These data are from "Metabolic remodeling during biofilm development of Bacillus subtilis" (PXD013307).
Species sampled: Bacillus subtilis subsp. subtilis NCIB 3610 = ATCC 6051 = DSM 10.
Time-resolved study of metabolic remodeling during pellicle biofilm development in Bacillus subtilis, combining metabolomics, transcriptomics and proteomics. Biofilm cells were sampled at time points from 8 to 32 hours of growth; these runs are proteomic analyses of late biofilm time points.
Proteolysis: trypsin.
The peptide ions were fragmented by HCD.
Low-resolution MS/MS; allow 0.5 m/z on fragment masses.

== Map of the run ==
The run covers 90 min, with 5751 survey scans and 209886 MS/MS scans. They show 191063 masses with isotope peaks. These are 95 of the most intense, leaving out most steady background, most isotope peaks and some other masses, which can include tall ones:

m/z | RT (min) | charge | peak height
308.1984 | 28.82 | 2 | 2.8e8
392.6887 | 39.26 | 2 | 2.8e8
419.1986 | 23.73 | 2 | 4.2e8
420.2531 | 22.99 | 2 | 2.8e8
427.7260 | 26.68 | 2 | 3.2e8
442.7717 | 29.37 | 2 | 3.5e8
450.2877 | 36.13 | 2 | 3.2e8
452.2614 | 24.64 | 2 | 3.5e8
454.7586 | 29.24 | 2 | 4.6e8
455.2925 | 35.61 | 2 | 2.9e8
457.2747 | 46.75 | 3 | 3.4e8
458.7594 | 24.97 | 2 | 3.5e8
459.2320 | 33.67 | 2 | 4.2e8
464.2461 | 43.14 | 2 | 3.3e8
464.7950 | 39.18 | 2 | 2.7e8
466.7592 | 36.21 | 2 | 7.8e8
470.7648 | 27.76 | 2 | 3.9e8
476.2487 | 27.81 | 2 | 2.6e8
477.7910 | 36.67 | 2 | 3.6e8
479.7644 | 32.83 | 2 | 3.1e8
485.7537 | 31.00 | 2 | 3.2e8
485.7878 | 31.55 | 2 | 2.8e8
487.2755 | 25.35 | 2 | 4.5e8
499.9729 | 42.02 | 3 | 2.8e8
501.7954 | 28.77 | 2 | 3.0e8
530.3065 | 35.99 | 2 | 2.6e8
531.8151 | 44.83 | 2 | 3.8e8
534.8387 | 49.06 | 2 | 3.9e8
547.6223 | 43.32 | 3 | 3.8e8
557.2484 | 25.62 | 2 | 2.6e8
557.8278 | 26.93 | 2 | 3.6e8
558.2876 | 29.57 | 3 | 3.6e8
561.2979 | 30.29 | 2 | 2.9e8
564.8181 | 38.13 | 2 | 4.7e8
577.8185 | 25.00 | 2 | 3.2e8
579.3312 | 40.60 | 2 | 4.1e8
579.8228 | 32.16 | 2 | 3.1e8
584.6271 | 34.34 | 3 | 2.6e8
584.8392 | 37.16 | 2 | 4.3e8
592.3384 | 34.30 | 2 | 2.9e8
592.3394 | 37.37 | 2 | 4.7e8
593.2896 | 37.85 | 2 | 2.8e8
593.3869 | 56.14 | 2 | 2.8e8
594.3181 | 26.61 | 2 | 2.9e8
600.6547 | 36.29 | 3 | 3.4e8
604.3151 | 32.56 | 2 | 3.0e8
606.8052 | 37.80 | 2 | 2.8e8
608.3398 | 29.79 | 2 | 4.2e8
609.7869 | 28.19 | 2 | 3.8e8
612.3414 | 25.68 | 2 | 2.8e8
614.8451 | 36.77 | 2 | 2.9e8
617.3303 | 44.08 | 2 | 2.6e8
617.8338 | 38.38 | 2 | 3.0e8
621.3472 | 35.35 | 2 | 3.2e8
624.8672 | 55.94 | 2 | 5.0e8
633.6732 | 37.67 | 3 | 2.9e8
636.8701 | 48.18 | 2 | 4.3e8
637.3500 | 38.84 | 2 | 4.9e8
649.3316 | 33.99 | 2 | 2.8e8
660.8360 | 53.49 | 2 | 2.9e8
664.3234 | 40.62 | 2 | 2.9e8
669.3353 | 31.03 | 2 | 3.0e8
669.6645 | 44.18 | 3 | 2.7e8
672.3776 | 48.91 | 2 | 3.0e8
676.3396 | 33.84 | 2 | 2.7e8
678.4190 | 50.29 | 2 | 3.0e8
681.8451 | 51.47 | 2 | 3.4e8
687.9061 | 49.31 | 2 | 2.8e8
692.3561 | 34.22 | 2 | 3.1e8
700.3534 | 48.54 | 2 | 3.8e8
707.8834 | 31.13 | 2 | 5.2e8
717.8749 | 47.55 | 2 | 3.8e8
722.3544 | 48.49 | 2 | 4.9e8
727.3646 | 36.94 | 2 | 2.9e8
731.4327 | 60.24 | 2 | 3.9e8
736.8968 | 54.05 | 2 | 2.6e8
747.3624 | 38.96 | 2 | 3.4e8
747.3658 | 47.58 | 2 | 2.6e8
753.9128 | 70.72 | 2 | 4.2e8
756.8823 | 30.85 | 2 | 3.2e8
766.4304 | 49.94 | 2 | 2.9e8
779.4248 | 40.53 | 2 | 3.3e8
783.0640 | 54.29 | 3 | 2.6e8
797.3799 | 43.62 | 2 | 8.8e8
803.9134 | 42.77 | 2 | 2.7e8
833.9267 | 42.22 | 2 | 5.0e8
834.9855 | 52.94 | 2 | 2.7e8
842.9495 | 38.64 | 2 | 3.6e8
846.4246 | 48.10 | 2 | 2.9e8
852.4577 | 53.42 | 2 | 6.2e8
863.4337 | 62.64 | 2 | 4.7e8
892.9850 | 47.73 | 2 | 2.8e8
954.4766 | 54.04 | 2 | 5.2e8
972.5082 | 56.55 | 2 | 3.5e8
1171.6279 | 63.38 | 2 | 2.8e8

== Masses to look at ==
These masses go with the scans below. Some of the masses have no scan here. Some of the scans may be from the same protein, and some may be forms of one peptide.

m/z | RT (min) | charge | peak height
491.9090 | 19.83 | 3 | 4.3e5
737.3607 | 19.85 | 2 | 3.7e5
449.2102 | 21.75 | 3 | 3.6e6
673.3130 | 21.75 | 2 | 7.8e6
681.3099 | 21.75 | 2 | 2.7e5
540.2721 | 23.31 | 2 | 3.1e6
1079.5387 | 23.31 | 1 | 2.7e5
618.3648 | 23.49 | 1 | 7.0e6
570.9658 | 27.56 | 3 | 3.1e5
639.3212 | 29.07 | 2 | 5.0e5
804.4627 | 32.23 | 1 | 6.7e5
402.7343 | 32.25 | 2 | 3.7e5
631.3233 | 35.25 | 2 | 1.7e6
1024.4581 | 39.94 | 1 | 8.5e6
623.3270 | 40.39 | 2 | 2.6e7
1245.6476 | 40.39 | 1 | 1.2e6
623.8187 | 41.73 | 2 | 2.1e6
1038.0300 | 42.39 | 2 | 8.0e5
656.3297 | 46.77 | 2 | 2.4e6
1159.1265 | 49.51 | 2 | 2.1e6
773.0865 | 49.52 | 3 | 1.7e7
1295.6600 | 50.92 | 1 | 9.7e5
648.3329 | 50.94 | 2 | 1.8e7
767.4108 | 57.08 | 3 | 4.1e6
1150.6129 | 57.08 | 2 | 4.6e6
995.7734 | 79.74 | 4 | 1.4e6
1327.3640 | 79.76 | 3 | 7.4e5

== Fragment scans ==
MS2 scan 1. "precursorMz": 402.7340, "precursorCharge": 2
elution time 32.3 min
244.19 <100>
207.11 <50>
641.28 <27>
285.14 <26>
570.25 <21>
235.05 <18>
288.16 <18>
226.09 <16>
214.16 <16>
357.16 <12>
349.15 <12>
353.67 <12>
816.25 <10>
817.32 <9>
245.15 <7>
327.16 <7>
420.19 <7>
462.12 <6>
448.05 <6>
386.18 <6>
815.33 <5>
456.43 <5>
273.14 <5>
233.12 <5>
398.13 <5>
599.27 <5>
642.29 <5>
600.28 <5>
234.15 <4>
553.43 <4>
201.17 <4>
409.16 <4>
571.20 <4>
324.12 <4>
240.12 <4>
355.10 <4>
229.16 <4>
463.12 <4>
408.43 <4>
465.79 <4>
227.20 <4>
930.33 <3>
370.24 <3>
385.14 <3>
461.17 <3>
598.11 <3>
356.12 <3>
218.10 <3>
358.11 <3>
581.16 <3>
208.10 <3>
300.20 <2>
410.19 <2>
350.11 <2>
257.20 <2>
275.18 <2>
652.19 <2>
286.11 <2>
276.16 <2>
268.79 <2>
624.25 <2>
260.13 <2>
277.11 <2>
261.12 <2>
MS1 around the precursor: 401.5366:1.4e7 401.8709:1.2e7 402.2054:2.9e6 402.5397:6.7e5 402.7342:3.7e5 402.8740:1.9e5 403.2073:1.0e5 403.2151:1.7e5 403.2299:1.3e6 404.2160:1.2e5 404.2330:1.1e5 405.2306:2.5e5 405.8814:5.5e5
Fragment assignments: y2 244.19, y3 357.16, y5 570.25, b2 235.05, b3 349.15, b4 448.05, y2-18 226.09, a2 207.11, y6 or b6-17 641.28, b3 13C 350.11, y3 13C 358.11, y5 13C 571.20
Plausible peptides:
1. YANVIPK (0.98)

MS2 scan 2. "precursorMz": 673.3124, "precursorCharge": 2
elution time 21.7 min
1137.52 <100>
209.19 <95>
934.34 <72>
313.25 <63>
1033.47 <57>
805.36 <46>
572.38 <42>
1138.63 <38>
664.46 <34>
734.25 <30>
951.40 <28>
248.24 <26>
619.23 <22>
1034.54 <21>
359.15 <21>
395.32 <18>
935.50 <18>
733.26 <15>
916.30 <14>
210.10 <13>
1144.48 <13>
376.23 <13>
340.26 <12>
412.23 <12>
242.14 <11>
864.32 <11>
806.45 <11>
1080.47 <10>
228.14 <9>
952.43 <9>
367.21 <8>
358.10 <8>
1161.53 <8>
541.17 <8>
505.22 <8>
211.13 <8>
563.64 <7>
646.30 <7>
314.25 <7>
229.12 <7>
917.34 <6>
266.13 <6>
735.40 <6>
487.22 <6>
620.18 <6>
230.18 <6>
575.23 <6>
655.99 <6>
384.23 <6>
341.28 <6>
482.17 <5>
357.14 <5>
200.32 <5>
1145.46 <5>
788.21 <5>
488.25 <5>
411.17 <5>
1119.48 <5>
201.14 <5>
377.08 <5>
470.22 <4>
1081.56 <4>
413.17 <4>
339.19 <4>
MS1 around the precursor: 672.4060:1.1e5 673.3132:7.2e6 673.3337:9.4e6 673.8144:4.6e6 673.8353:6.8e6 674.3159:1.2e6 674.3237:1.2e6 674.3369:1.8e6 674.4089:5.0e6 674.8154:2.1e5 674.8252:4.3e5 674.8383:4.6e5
Fragment assignments: y3 359.15, y5 575.23, y6 646.30, y7 733.26, y8 864.32, y9 951.40, y10 1080.47, y11 1137.52, b2 209.19, b3 266.13, b4 395.32, b5 482.17, y2-18 228.14, y4-18 470.22, y11-18 1119.48, b3-18 248.24, a4 or y7^2 367.21, parent-18^2 664.46, y9 13C 952.43, y10 13C 1081.56, y11 13C 1138.63
Plausible peptides:
1. HAGESMSASEIAR (0.99)

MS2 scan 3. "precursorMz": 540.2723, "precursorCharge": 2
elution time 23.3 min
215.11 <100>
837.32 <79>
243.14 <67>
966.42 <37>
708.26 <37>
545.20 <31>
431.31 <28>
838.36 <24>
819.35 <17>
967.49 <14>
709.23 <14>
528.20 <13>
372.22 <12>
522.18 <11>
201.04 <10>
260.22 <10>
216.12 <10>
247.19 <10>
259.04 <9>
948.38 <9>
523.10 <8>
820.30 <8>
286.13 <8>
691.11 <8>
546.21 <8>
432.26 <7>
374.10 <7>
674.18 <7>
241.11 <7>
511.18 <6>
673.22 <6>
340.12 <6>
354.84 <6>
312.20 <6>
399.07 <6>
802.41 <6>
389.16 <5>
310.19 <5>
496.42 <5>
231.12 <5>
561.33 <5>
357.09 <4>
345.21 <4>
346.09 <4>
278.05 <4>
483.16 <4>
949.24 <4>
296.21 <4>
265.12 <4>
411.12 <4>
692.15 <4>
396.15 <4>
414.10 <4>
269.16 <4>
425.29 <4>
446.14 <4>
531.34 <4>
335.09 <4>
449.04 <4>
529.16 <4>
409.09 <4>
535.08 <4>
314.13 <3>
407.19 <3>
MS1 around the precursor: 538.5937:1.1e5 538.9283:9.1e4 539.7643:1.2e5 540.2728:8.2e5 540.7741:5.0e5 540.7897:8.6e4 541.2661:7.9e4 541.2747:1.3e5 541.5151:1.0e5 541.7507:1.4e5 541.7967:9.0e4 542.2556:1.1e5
Fragment assignments: y2 260.22, y3 374.10, y4 431.31, y5 545.20, y6 708.26, y7 837.32, y8 966.42, b2 243.14, b3 372.22, b4 535.08, y3-17 357.09, y5-17 528.20, y7-18 819.35, y8-18 948.38, b7-18 802.41, a2 215.11, y4 13C 432.26, y5-17 13C 529.16, y5 13C 546.21, y6 13C 709.23, y7 13C 838.36, y8-18 13C 949.24, y8 13C 967.49
Plausible peptides:
1. LEEYNGNLK (0.99)

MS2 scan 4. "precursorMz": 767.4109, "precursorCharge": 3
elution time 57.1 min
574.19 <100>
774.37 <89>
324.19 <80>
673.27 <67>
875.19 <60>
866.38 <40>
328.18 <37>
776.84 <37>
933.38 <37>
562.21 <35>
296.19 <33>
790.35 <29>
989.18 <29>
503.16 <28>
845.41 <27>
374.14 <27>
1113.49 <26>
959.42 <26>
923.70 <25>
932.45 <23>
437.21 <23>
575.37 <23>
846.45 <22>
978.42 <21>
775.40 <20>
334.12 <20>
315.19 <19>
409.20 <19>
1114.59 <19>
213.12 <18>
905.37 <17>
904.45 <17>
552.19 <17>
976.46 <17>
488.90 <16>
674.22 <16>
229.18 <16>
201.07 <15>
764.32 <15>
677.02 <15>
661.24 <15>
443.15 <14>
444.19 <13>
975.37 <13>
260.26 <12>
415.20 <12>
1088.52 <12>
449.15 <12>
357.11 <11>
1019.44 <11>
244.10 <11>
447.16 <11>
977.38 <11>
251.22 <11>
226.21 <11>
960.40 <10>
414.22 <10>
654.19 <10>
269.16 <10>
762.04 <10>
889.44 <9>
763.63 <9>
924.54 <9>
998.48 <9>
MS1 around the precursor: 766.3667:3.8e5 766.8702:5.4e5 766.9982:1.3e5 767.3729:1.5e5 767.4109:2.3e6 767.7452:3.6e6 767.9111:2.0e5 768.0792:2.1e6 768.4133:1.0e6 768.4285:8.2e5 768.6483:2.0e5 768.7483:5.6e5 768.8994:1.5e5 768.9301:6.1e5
Fragment assignments: y2 260.26, y3 374.14, y4 503.16, y5 574.19, y6 673.27, y7 774.37, y8 845.41, y9 959.42, y10 1088.52, y14^2 776.84, y16^2 875.19, y17^2 932.45, y18^2 989.18, b3 324.19, b4 437.21, b5 552.19, b8^2 443.15, b9 998.48, b10 1113.49, b14^2 764.32, y3-17 357.11, a3 296.19, a4 409.20, y5 13C 575.37, y6 13C 674.22, y7 13C 775.40, y9 13C 960.40, b10 13C 1114.59
Plausible peptides:
1. (pyro)-QLVLDPVHIDVENATVAENIK (0.99)

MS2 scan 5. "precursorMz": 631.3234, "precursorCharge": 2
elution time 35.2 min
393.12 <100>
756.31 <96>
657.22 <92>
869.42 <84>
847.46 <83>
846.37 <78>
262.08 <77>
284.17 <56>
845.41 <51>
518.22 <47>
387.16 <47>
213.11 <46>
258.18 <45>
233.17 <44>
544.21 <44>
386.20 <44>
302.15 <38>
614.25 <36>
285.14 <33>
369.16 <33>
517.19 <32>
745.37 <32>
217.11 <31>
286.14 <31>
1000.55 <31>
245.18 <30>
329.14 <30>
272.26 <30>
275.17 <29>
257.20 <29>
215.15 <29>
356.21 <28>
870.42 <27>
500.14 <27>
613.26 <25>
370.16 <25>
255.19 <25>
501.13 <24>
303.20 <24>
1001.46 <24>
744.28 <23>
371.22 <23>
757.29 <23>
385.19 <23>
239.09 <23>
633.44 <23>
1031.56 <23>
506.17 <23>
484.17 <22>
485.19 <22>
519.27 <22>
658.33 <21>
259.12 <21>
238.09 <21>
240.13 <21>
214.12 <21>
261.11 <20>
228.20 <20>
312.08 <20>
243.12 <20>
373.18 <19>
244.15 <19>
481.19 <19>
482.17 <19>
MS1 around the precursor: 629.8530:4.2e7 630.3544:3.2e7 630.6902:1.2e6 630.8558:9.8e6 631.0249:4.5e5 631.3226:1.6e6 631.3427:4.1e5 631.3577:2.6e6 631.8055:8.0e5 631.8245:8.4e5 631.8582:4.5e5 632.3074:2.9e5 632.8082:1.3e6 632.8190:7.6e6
Fragment assignments: y2 272.26, y3 373.18, y5 544.21, y6 657.22, y6^2 329.14, y7 756.31, y8 869.42, y9 1000.55, b2 262.08, b3 393.12, b4 506.17, y3-17 356.21, y6 13C 658.33, y7 13C 757.29, y8 13C 870.42, y9 13C 1001.46
Plausible peptides:
1. M(ox)NMLVINGTPR (0.99)

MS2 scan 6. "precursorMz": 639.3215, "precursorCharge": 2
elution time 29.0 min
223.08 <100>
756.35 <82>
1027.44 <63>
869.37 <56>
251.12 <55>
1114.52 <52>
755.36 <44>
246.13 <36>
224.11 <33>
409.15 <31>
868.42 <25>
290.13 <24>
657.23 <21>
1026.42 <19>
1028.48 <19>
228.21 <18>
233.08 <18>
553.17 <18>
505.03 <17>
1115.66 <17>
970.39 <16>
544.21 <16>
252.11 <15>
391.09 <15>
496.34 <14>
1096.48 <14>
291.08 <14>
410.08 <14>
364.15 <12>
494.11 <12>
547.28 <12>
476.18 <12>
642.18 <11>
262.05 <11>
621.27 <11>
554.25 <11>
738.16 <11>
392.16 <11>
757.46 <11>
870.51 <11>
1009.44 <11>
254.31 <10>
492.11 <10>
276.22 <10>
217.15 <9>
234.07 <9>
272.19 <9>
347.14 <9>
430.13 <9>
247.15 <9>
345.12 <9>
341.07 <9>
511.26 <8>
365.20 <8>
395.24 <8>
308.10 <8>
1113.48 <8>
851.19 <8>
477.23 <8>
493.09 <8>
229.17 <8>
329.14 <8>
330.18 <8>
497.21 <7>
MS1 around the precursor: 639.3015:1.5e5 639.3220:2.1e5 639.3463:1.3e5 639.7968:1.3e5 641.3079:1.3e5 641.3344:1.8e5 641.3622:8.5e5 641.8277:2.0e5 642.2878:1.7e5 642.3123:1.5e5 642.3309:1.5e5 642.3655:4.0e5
Relative to scan 5, the neutral mass is about 16.00 Da heavier. Shared peaks include scan 5's b2, y2, y5, y6, y6^2, y7 and y8. Moved by the same mass: scan 5's b3 to 409.15.
Fragment assignments: y2 272.19, y4 430.13, y5 544.21, y6 657.23, y6^2 329.14, y7 756.35, y8 869.37, b2 262.05, b3 409.15, b5 621.27, y10-17 1113.48, b3-18 391.09, b4-17 505.03, a4 494.11, y7 13C 757.46, y8 13C 870.51
Plausible peptides:
1. M(ox)NM(ox)LVINGTPR (0.99)

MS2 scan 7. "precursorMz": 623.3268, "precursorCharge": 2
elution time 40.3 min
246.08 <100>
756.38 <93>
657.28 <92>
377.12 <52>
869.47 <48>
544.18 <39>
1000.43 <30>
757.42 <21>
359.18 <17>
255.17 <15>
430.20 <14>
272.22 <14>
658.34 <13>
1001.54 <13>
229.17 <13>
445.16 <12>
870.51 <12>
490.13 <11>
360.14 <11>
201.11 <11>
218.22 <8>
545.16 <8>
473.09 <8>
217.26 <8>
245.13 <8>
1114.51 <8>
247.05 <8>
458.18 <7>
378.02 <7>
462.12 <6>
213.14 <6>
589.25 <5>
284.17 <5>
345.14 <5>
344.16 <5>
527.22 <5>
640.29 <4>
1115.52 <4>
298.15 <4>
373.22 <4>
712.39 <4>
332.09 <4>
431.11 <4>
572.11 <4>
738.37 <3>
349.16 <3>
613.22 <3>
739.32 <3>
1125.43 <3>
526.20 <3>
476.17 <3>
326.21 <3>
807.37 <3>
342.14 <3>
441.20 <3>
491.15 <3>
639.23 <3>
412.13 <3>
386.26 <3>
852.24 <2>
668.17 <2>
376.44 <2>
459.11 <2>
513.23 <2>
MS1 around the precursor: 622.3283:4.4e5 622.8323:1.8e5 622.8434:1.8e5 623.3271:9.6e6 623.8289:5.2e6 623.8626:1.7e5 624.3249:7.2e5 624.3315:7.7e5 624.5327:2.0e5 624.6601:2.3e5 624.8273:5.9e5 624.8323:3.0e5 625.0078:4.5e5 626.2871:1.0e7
Compared with scan 5, this peptide measures about 15.99 Da lighter. Shared peaks include scan 5's y2, y3, y5, y6, y7, y8 and y9. Shifted by that mass: scan 5's b2 to 246.08, b3 to 377.12, b4 to 490.13.
Fragment assignments: y2 272.22, y3 373.22, y4 430.20, y5 544.18, y6 657.28, y7 756.38, y8 869.47, y9 1000.43, y10 1114.51, b2 246.08, b3 377.12, b4 490.13, b5 589.25, y2-17 255.17, y4-18 412.13, y5-18 526.20, y5-17 527.22, y6-18 639.23, y6-17 640.29, y7-18 738.37, b3-18 359.18, b4-17 473.09, b5-17 572.11, a3 349.16, a4 462.12, b3 13C 378.02, y4 13C 431.11, b4 13C 491.15, y5 13C 545.16, y6 13C 658.34, y7 13C 757.42, y8 13C 870.51, y9 13C 1001.54, y10 13C 1115.52
Plausible peptides:
1. MNMLVINGTPR (0.99)

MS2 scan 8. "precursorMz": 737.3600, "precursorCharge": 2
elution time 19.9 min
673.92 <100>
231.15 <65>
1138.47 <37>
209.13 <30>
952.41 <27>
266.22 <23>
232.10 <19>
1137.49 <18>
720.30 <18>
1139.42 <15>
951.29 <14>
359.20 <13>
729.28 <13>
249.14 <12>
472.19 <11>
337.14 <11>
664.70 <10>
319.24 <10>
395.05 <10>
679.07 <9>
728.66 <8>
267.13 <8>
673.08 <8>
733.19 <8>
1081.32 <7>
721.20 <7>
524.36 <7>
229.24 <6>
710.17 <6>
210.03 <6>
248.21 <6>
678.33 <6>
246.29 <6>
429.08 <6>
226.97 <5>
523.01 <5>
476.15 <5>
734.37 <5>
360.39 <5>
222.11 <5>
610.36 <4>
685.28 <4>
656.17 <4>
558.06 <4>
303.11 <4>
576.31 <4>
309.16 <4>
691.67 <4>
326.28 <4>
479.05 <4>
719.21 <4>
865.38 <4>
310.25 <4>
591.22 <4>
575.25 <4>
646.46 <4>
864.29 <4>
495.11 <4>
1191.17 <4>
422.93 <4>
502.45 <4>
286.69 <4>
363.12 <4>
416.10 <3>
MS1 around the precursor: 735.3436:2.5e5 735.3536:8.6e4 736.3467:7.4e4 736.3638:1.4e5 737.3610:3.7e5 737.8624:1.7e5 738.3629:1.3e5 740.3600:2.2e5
Relative to scan 2, the neutral mass is about 128.10 Da heavier. Shared peaks include that scan's y3, y5, y6, y7, y8, y9 and y11. Shifted by that mass: that scan's b2 to 337.14 (b3 here), b5 to 610.36 (b6 here).
Fragment assignments: y2 246.29, y3 359.20, y5 575.25, y6 646.46, y7 733.19, y8 864.29, y9 951.29, y9^2 476.15, y11 1137.49, b2 266.22, b3 337.14, b6 610.36, b2-18 248.21, b2-17 249.14, b3-18 319.24, a3 309.16, a5 495.11, parent-18^2 728.66, parent-17^2 729.28, y3 13C 360.39
Plausible peptides:
1. KHAGESMSASEIAR (0.99)

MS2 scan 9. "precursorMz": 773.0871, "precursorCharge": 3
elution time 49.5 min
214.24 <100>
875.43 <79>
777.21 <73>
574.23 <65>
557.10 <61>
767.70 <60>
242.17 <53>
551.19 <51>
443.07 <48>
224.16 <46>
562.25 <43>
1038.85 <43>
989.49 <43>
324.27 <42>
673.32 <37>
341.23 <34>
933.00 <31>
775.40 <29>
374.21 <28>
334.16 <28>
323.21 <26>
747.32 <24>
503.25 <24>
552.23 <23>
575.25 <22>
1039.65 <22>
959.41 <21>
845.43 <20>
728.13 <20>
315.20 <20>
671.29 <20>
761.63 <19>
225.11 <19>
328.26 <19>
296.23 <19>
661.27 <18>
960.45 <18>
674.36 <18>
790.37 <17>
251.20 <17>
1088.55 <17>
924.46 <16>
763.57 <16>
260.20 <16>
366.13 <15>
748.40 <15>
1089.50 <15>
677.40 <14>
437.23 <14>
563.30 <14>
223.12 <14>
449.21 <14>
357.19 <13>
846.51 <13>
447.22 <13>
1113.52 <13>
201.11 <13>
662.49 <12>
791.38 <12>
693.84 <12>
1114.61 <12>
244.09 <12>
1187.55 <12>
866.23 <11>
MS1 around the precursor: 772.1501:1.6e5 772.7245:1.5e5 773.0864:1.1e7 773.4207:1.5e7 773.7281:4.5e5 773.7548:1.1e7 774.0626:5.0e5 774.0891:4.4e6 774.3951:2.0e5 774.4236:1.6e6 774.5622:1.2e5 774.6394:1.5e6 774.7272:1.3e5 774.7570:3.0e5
Against scan 4, the neutral mass is about 17.03 Da heavier. The peaks in common include that scan's y5, y6, y8, y9, y10, y14^2, y16^2 and y18^2. Shifted by that mass: that scan's b3 to 341.23.
Fragment assignments: y2 260.20, y3 374.21, y4 503.25, y5 574.23, y6 673.32, y8 845.43, y9 959.41, y10 1088.55, y11 1187.55, y14^2 777.21, y16^2 875.43, y18^2 989.49, y19^2 1038.85, b2 242.17, b3 341.23, y3-17 357.19, b2-18 224.16, b3-18 323.21, b4-17 437.23, b7-18 747.32, b14-18^2 763.57, a2 214.24, b5-18 or y15^3 551.19, y5 13C 575.25, y6 13C 674.36, y8 13C 846.51
Plausible peptides:
1. QLVLDPVHIDVENATVAENIK (0.99)

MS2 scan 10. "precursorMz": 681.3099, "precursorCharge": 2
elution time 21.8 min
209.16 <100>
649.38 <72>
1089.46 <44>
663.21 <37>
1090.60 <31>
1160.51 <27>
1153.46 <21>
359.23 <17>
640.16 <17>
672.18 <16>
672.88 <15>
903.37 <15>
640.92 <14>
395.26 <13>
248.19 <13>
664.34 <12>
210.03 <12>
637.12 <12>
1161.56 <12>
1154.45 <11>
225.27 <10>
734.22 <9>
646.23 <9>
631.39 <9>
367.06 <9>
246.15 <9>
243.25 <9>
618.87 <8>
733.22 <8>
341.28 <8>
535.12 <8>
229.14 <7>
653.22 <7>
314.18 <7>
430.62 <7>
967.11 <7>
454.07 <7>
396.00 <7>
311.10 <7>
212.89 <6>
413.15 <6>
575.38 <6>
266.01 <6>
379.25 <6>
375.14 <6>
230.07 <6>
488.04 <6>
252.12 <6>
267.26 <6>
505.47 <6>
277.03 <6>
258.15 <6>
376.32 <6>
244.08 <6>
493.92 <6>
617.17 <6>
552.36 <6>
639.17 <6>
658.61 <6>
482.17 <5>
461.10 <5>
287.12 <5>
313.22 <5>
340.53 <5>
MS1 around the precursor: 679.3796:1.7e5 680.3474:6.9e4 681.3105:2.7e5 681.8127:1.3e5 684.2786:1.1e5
Relative to scan 2, the neutral mass is about 15.99 Da heavier. Shared peaks include scan 2's b2, b3, b4, b5, y3, y5, y6 and y7. Moved by the same mass: scan 2's y11 to 1153.46.
Fragment assignments: y2 246.15, y3 359.23, y5 575.38, y6 646.23, y7 733.22, y11 1153.46, b2 209.16, b3 266.01, b4 395.26, b5 482.17, y2-17 229.14, y3-18 341.28, b3-18 248.19, a5 454.07, a4 or y7^2 367.06, parent-18^2 672.18, y11 13C 1154.45
Plausible peptides:
1. HAGESM(ox)SASEIAR (0.99)

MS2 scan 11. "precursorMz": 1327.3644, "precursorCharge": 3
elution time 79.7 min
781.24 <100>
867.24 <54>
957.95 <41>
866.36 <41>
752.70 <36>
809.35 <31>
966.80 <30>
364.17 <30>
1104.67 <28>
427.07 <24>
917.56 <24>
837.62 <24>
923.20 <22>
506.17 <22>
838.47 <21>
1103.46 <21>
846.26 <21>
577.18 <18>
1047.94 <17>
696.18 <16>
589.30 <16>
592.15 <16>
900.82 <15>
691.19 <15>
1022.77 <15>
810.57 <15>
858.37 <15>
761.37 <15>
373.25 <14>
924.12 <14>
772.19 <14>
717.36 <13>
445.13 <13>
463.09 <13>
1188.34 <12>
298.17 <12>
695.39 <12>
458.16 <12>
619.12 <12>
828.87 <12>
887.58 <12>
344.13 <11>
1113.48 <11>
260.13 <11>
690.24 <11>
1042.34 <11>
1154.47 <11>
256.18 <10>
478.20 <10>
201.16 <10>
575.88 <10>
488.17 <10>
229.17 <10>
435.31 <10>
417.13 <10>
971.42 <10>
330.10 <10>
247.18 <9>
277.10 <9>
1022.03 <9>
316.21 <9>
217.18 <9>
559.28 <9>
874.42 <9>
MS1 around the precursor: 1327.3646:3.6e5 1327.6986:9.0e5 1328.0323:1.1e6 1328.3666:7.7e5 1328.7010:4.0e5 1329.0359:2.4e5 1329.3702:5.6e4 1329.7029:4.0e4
Fragment assignments: y2 260.13, y3 373.25, y5 589.30, y6 717.36, y7 846.26, y8 917.56, y10 1103.46, y14^2 781.24, b3 256.18, b5 506.17, b7 690.24, b8 761.37, b9 874.42, b14^2 752.70, b15^2 809.35, b16^2 866.36, b17^2 923.20, b20^2 1104.67, b5-18 488.17, a5 478.20, b18-18^2 or b18-17^2 957.95
Plausible peptides:
1. IAASYIAALYHTDLIDLSEFVLPVFNGEAEQSELLK (0.99)

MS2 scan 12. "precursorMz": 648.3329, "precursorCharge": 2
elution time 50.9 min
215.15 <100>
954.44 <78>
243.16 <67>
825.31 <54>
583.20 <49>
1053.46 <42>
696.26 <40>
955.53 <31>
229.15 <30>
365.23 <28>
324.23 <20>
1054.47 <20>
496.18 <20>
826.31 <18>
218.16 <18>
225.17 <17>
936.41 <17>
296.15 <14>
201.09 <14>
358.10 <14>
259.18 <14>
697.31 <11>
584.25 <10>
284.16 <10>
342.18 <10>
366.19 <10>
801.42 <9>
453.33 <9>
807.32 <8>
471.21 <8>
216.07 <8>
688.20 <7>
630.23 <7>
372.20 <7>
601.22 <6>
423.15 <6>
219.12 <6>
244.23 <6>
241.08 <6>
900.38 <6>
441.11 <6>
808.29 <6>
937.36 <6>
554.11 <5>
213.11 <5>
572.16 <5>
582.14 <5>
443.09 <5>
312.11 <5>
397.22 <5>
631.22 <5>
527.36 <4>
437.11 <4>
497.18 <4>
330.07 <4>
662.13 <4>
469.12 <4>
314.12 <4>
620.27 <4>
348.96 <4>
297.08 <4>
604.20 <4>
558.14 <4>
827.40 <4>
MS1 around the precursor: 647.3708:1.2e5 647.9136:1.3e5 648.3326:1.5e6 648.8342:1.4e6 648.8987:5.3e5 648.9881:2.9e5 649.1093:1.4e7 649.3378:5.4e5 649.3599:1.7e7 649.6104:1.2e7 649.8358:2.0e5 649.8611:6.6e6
Fragment assignments: y2 218.16, y3 365.23, y4 496.18, y5 583.20, y6 696.26, y7 825.31, y8 954.44, y9 1053.46, y9^2 527.36, b2 243.16, b3 342.18, b4 471.21, y2-17 201.09, y7-18 807.32, y8-18 936.41, b2-18 225.17, b3-18 324.23, b4-18 453.33, b5-18 582.14, a2 215.15, a3 314.12, y3 13C 366.19, y4 13C 497.18, y5 13C 584.25, y6 13C 697.31, y7 13C 826.31, y8 13C 955.53, y9 13C 1054.47
Plausible peptides:
1. ELVEELSMFAK (0.99)

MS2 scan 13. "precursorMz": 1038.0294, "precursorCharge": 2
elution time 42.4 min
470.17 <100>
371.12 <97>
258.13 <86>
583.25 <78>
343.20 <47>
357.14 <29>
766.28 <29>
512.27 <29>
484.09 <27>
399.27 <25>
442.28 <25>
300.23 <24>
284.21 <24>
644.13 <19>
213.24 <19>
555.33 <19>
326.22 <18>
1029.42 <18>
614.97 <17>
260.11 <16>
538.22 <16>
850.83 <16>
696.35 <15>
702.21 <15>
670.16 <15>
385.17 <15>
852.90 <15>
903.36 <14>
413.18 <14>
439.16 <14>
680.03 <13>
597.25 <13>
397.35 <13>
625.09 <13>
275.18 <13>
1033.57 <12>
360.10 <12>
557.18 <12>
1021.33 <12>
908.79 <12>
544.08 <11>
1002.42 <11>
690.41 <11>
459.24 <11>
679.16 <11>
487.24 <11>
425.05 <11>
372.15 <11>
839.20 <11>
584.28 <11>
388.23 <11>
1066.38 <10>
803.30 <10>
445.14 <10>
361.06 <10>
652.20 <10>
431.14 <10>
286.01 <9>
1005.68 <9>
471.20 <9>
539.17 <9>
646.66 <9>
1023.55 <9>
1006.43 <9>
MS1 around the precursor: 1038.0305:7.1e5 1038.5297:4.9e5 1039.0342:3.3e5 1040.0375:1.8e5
Fragment assignments: y2 260.11, y4 388.23, y7 679.16, y8 766.28, y9 903.36, y10 1066.38, y13^2 690.41, y15^2 803.30, y16^2 852.90, y19^2 1002.42, b3 258.13, b4 371.12, b5 470.17, b6 583.25, b7 696.35, a4 343.20, a5 442.28, a6 555.33, b4 13C 372.15, b5 13C 471.20, b6 13C 584.28
Plausible peptides:
1. ADAIVLLSPEYHSGM(ox)SGALK (0.65)
2. ADAIVLISPEYHSGM(ox)SGALK (0.30)
Leucine and isoleucine cannot be told apart here.

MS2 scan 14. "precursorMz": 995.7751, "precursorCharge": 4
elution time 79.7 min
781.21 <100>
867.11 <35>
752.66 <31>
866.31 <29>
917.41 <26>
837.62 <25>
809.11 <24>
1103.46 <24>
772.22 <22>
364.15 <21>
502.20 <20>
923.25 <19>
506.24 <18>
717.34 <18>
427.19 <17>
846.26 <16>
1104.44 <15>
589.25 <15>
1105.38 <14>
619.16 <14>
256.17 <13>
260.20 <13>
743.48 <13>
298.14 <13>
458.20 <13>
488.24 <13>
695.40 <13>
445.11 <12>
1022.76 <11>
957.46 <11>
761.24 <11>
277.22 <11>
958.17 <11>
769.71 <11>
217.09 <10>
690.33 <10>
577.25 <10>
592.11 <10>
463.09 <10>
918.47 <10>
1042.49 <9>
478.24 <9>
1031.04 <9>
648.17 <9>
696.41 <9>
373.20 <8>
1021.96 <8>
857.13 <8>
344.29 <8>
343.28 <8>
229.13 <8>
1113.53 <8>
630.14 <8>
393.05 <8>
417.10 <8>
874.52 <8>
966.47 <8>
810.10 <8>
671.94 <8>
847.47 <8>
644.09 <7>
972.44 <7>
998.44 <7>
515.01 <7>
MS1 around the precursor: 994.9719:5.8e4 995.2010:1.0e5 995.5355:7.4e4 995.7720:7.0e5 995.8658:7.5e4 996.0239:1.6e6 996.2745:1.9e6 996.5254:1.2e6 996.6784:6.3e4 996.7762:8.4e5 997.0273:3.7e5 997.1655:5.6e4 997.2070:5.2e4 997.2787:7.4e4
The same neutral mass as scan 11, in a different charge state and at about the same time. Recurring here: that scan's y2, y3, y5, y6, y7, y8, y10 and y14^2.
Fragment assignments: y2 260.20, y3 373.20, y4 502.20, y5 589.25, y6 717.34, y7 846.26, y8 917.41, y10 1103.46, y14^2 781.21, y15^2 837.62, b3 256.17, b4 343.28, b5 506.24, b6 619.16, b7 690.33, b8 761.24, b9 874.52, b14^2 752.66, b15^2 809.11, b16^2 866.31, b17^2 923.25, b18^2 966.47, b19^2 1031.04, b5-18 488.24, b18-18^2 957.46, y8 13C 918.47
Plausible peptides:
1. IAASYIAALYHTDLIDLSEFVLPVFNGEAEQSELLK (0.99)

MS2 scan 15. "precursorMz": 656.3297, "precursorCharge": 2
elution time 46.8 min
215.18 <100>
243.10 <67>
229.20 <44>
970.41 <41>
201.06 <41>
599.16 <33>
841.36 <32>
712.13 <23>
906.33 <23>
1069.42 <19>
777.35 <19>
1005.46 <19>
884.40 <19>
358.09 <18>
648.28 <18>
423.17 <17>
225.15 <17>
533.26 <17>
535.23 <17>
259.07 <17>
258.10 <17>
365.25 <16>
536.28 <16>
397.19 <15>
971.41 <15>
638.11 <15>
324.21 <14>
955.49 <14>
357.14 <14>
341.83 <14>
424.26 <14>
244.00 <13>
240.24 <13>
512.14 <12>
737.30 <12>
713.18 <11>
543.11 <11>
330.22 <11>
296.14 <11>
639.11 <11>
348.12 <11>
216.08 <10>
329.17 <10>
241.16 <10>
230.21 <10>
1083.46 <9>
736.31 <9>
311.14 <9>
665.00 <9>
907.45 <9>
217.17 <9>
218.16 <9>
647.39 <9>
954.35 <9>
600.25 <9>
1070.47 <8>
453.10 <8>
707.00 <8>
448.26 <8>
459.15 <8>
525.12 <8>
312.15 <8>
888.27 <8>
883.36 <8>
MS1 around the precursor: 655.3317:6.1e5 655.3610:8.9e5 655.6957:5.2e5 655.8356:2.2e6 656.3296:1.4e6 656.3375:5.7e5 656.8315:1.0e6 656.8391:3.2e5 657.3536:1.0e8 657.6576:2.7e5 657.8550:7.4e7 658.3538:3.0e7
Against scan 12, the neutral mass is about 15.99 Da heavier. Shared peaks include scan 12's b2 and y3. Moved by the same mass: that scan's y4 to 512.14, y5 to 599.16, y6 to 712.13, y7 to 841.36, y8 to 970.41.
Fragment assignments: y3 365.25, y4 512.14, y5 599.16, y6 712.13, y7 841.36, y8 970.41, y9 1069.42, y9^2 535.23, b2 243.10, y2-17 201.06, b2-18 225.15, b3-18 324.21, b4-18 453.10, a2 215.18, parent-18^2 647.39, y8 13C 971.41, y9 13C 1070.47
Plausible peptides:
1. ELVEELSM(ox)FAK (0.99)

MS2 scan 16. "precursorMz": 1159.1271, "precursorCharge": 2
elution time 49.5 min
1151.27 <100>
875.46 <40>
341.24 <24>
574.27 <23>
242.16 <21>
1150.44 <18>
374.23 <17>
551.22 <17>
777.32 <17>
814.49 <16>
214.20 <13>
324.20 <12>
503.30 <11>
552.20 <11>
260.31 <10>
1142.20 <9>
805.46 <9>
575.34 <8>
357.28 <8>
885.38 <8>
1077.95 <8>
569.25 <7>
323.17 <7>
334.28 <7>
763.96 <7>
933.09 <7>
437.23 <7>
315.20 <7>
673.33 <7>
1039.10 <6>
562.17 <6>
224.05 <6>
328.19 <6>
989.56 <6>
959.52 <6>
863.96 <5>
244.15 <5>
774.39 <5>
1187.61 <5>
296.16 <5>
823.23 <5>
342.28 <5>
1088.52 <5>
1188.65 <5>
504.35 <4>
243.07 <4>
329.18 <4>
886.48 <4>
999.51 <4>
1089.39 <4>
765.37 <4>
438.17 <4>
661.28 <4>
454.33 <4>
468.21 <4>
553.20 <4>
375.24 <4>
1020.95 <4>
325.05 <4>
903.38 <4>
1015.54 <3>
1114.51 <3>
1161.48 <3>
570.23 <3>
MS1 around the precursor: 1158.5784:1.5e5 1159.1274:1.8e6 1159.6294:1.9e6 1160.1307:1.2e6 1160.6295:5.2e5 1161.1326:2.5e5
The same neutral mass as scan 9, at another charge and at about the same time. Shared peaks include scan 9's y4, y5, y6, y9, y10, y11, y14^2 and y16^2.
Fragment assignments: y2 260.31, y3 374.23, y4 503.30, y5 574.27, y6 673.33, y7 774.39, y9 959.52, y10 1088.52, y11 1187.61, y14^2 777.32, y16^2 875.46, b2 242.16, b3 341.24, b4 454.33, b5 569.25, b7 765.37, b9 1015.54, y3-17 357.28, b2-18 224.05, b3-18 323.17, b3-17 324.20, b4-17 437.23, b5-18 551.22, a2 214.20, parent-18^2 1150.44, y3 13C 375.24, y4 13C 504.35, b5 13C 570.23, y5 13C 575.34, y10 13C 1089.39, y11 13C 1188.65
Plausible peptides:
1. QLVLDPVHIDVENATVAENIK (0.99)

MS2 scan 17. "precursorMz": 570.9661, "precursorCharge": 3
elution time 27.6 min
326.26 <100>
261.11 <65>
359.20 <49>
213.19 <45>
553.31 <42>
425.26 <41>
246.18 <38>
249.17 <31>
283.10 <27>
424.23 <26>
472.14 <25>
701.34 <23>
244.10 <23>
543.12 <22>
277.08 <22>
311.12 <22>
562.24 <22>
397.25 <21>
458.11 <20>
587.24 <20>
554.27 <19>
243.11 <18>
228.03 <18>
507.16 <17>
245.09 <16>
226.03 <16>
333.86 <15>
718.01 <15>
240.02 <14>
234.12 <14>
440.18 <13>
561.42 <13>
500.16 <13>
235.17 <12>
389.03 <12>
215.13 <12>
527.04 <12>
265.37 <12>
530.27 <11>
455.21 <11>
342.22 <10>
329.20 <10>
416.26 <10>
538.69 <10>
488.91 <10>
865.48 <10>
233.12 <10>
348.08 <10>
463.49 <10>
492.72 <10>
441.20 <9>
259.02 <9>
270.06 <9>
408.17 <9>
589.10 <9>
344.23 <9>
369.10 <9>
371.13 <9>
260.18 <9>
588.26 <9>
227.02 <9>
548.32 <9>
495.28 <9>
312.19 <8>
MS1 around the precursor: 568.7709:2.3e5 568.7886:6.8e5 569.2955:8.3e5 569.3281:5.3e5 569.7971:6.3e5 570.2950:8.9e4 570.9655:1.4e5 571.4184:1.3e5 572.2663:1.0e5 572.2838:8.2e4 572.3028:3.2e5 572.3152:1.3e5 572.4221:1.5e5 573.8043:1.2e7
Fragment assignments: y3 416.26, y4 530.27, y5 587.24, y6 701.34, y12^2 718.01, b2 277.08, b3 348.08, b2-18 259.02, a2 249.17, y5 13C 588.26
Plausible peptides:
1. FEAKLEEYNGNLKR (0.99)

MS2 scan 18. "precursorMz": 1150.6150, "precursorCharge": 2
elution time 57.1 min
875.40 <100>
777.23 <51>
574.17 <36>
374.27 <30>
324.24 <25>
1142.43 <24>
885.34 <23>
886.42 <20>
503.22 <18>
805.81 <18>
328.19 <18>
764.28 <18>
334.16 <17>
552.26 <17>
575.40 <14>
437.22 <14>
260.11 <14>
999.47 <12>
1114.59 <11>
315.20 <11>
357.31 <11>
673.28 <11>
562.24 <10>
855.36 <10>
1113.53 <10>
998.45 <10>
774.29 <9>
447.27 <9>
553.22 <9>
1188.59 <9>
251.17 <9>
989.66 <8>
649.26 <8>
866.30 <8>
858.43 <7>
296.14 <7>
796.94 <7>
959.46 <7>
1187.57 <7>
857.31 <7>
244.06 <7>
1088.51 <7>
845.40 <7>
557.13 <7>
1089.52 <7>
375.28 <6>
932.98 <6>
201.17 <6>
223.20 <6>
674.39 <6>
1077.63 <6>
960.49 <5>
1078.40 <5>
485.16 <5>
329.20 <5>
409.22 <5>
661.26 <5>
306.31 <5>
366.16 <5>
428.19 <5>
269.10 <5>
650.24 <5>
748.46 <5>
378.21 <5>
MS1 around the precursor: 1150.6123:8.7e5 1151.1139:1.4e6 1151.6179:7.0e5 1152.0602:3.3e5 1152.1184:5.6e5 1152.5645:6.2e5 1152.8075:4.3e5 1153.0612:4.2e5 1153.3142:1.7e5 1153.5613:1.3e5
Same neutral mass as scan 4, in a different charge state and at about the same time. Shared peaks include scan 4's y5, y6, y7, y8, y9, y10, y14^2 and y16^2.
Fragment assignments: y2 260.11, y3 374.27, y4 503.22, y5 574.17, y6 673.28, y7 774.29, y8 845.40, y9 959.46, y10 1088.51, y11 1187.57, y14^2 777.23, y16^2 875.40, b3 324.24, b4 437.22, b5 552.26, b6 649.26, b7 748.46, b8 885.34, b9 998.45, b10 1113.53, y4-18 485.16, a3 296.14, a4 409.22, y3 13C 375.28, y6 13C 674.39, y9 13C 960.49
Plausible peptides:
1. (pyro)-QLVLDPVHIDVENATVAENIK (0.99)

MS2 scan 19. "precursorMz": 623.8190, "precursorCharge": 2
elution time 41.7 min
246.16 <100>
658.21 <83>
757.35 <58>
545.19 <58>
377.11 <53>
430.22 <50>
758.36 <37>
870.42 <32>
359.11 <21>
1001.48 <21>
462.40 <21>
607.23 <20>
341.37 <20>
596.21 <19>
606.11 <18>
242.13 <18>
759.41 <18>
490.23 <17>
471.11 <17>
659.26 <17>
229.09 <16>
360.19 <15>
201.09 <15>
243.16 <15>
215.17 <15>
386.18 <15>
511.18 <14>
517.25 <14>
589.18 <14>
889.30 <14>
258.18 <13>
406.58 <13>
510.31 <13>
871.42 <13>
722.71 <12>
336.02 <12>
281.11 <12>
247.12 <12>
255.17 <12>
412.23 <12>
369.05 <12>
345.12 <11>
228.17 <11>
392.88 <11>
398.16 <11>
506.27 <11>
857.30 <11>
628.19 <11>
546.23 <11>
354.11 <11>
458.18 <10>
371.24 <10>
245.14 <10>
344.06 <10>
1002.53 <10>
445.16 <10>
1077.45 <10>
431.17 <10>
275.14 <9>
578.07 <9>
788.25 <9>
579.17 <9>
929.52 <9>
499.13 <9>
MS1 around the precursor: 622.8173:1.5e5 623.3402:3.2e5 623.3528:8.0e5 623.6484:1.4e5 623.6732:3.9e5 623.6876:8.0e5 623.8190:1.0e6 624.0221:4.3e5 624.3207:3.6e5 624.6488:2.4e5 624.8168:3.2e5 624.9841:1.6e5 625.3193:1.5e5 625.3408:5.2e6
Relative to scan 7, the neutral mass is about 0.98 Da heavier. Shared peaks include that scan's b2, b3, b4, b5 and y4.
Fragment assignments: y4 430.22, y5 545.19, y6 658.21, y7 757.35, y8 870.42, y9 1001.48, b2 246.16, b3 377.11, b4 490.23, b5 589.18, b2-17 229.09, b3-18 359.11, b8-17 857.30, y4 13C 431.17, y5 13C 546.23, y6 13C 659.26, y7 13C 758.36, y8 13C 871.42, y9 13C 1002.53
Plausible peptides:
1. MNMLVIN(deam)GTPR (0.99)

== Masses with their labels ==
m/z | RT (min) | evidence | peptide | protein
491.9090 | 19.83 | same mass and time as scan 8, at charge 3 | KHAGESMSASEIAR | clpQ
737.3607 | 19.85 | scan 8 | KHAGESMSASEIAR | clpQ
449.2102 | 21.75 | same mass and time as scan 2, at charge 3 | HAGESMSASEIAR | clpQ
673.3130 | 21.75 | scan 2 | HAGESMSASEIAR | clpQ
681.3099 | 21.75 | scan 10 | HAGESM(ox)SASEIAR | clpQ
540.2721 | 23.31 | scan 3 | LEEYNGNLK | clpQ
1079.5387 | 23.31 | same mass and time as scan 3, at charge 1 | LEEYNGNLK | clpQ
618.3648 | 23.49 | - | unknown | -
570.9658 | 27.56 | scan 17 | FEAKLEEYNGNLKR | clpQ
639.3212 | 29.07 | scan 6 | M(ox)NM(ox)LVINGTPR | azr
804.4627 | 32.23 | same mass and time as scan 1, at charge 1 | YANVIPK | azr
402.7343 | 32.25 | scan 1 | YANVIPK | azr
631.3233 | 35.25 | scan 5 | M(ox)NMLVINGTPR | azr
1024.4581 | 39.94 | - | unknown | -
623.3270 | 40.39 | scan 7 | MNMLVINGTPR | azr
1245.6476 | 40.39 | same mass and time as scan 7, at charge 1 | MNMLVINGTPR | azr
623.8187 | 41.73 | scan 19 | MNMLVIN(deam)GTPR | azr
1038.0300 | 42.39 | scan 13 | ADAIVLLSPEYHSGM(ox)SGALK (I or L uncertain) | azr
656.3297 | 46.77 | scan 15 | ELVEELSM(ox)FAK | azr
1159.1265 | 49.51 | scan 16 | QLVLDPVHIDVENATVAENIK | azr
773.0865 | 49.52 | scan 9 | QLVLDPVHIDVENATVAENIK | azr
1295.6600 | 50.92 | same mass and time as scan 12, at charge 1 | ELVEELSMFAK | azr
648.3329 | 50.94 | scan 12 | ELVEELSMFAK | azr
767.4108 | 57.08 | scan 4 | (pyro)-QLVLDPVHIDVENATVAENIK | azr
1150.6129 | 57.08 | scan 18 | (pyro)-QLVLDPVHIDVENATVAENIK | azr
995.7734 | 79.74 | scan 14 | IAASYIAALYHTDLIDLSEFVLPVFNGEAEQSELLK | azr
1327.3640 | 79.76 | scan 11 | IAASYIAALYHTDLIDLSEFVLPVFNGEAEQSELLK | azr

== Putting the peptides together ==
- Scans 1, 4, 5, 6, 7, 9, 11, 12, 13, 14, 15, 16, 18 and 19: 6 peptides of FMN-dependent NADPH-azoreductase (azr, O07529). These scans cover residues 1-11, 18-53, 64-83, 126-153 and 158-168 of its 174 residues.
- Scans 2, 3, 8, 10 and 17: 4 peptides of ATP-dependent protease subunit ClpQ (clpQ, P39070). These scans cover residues 67-80 and 145-158 of its 181 residues.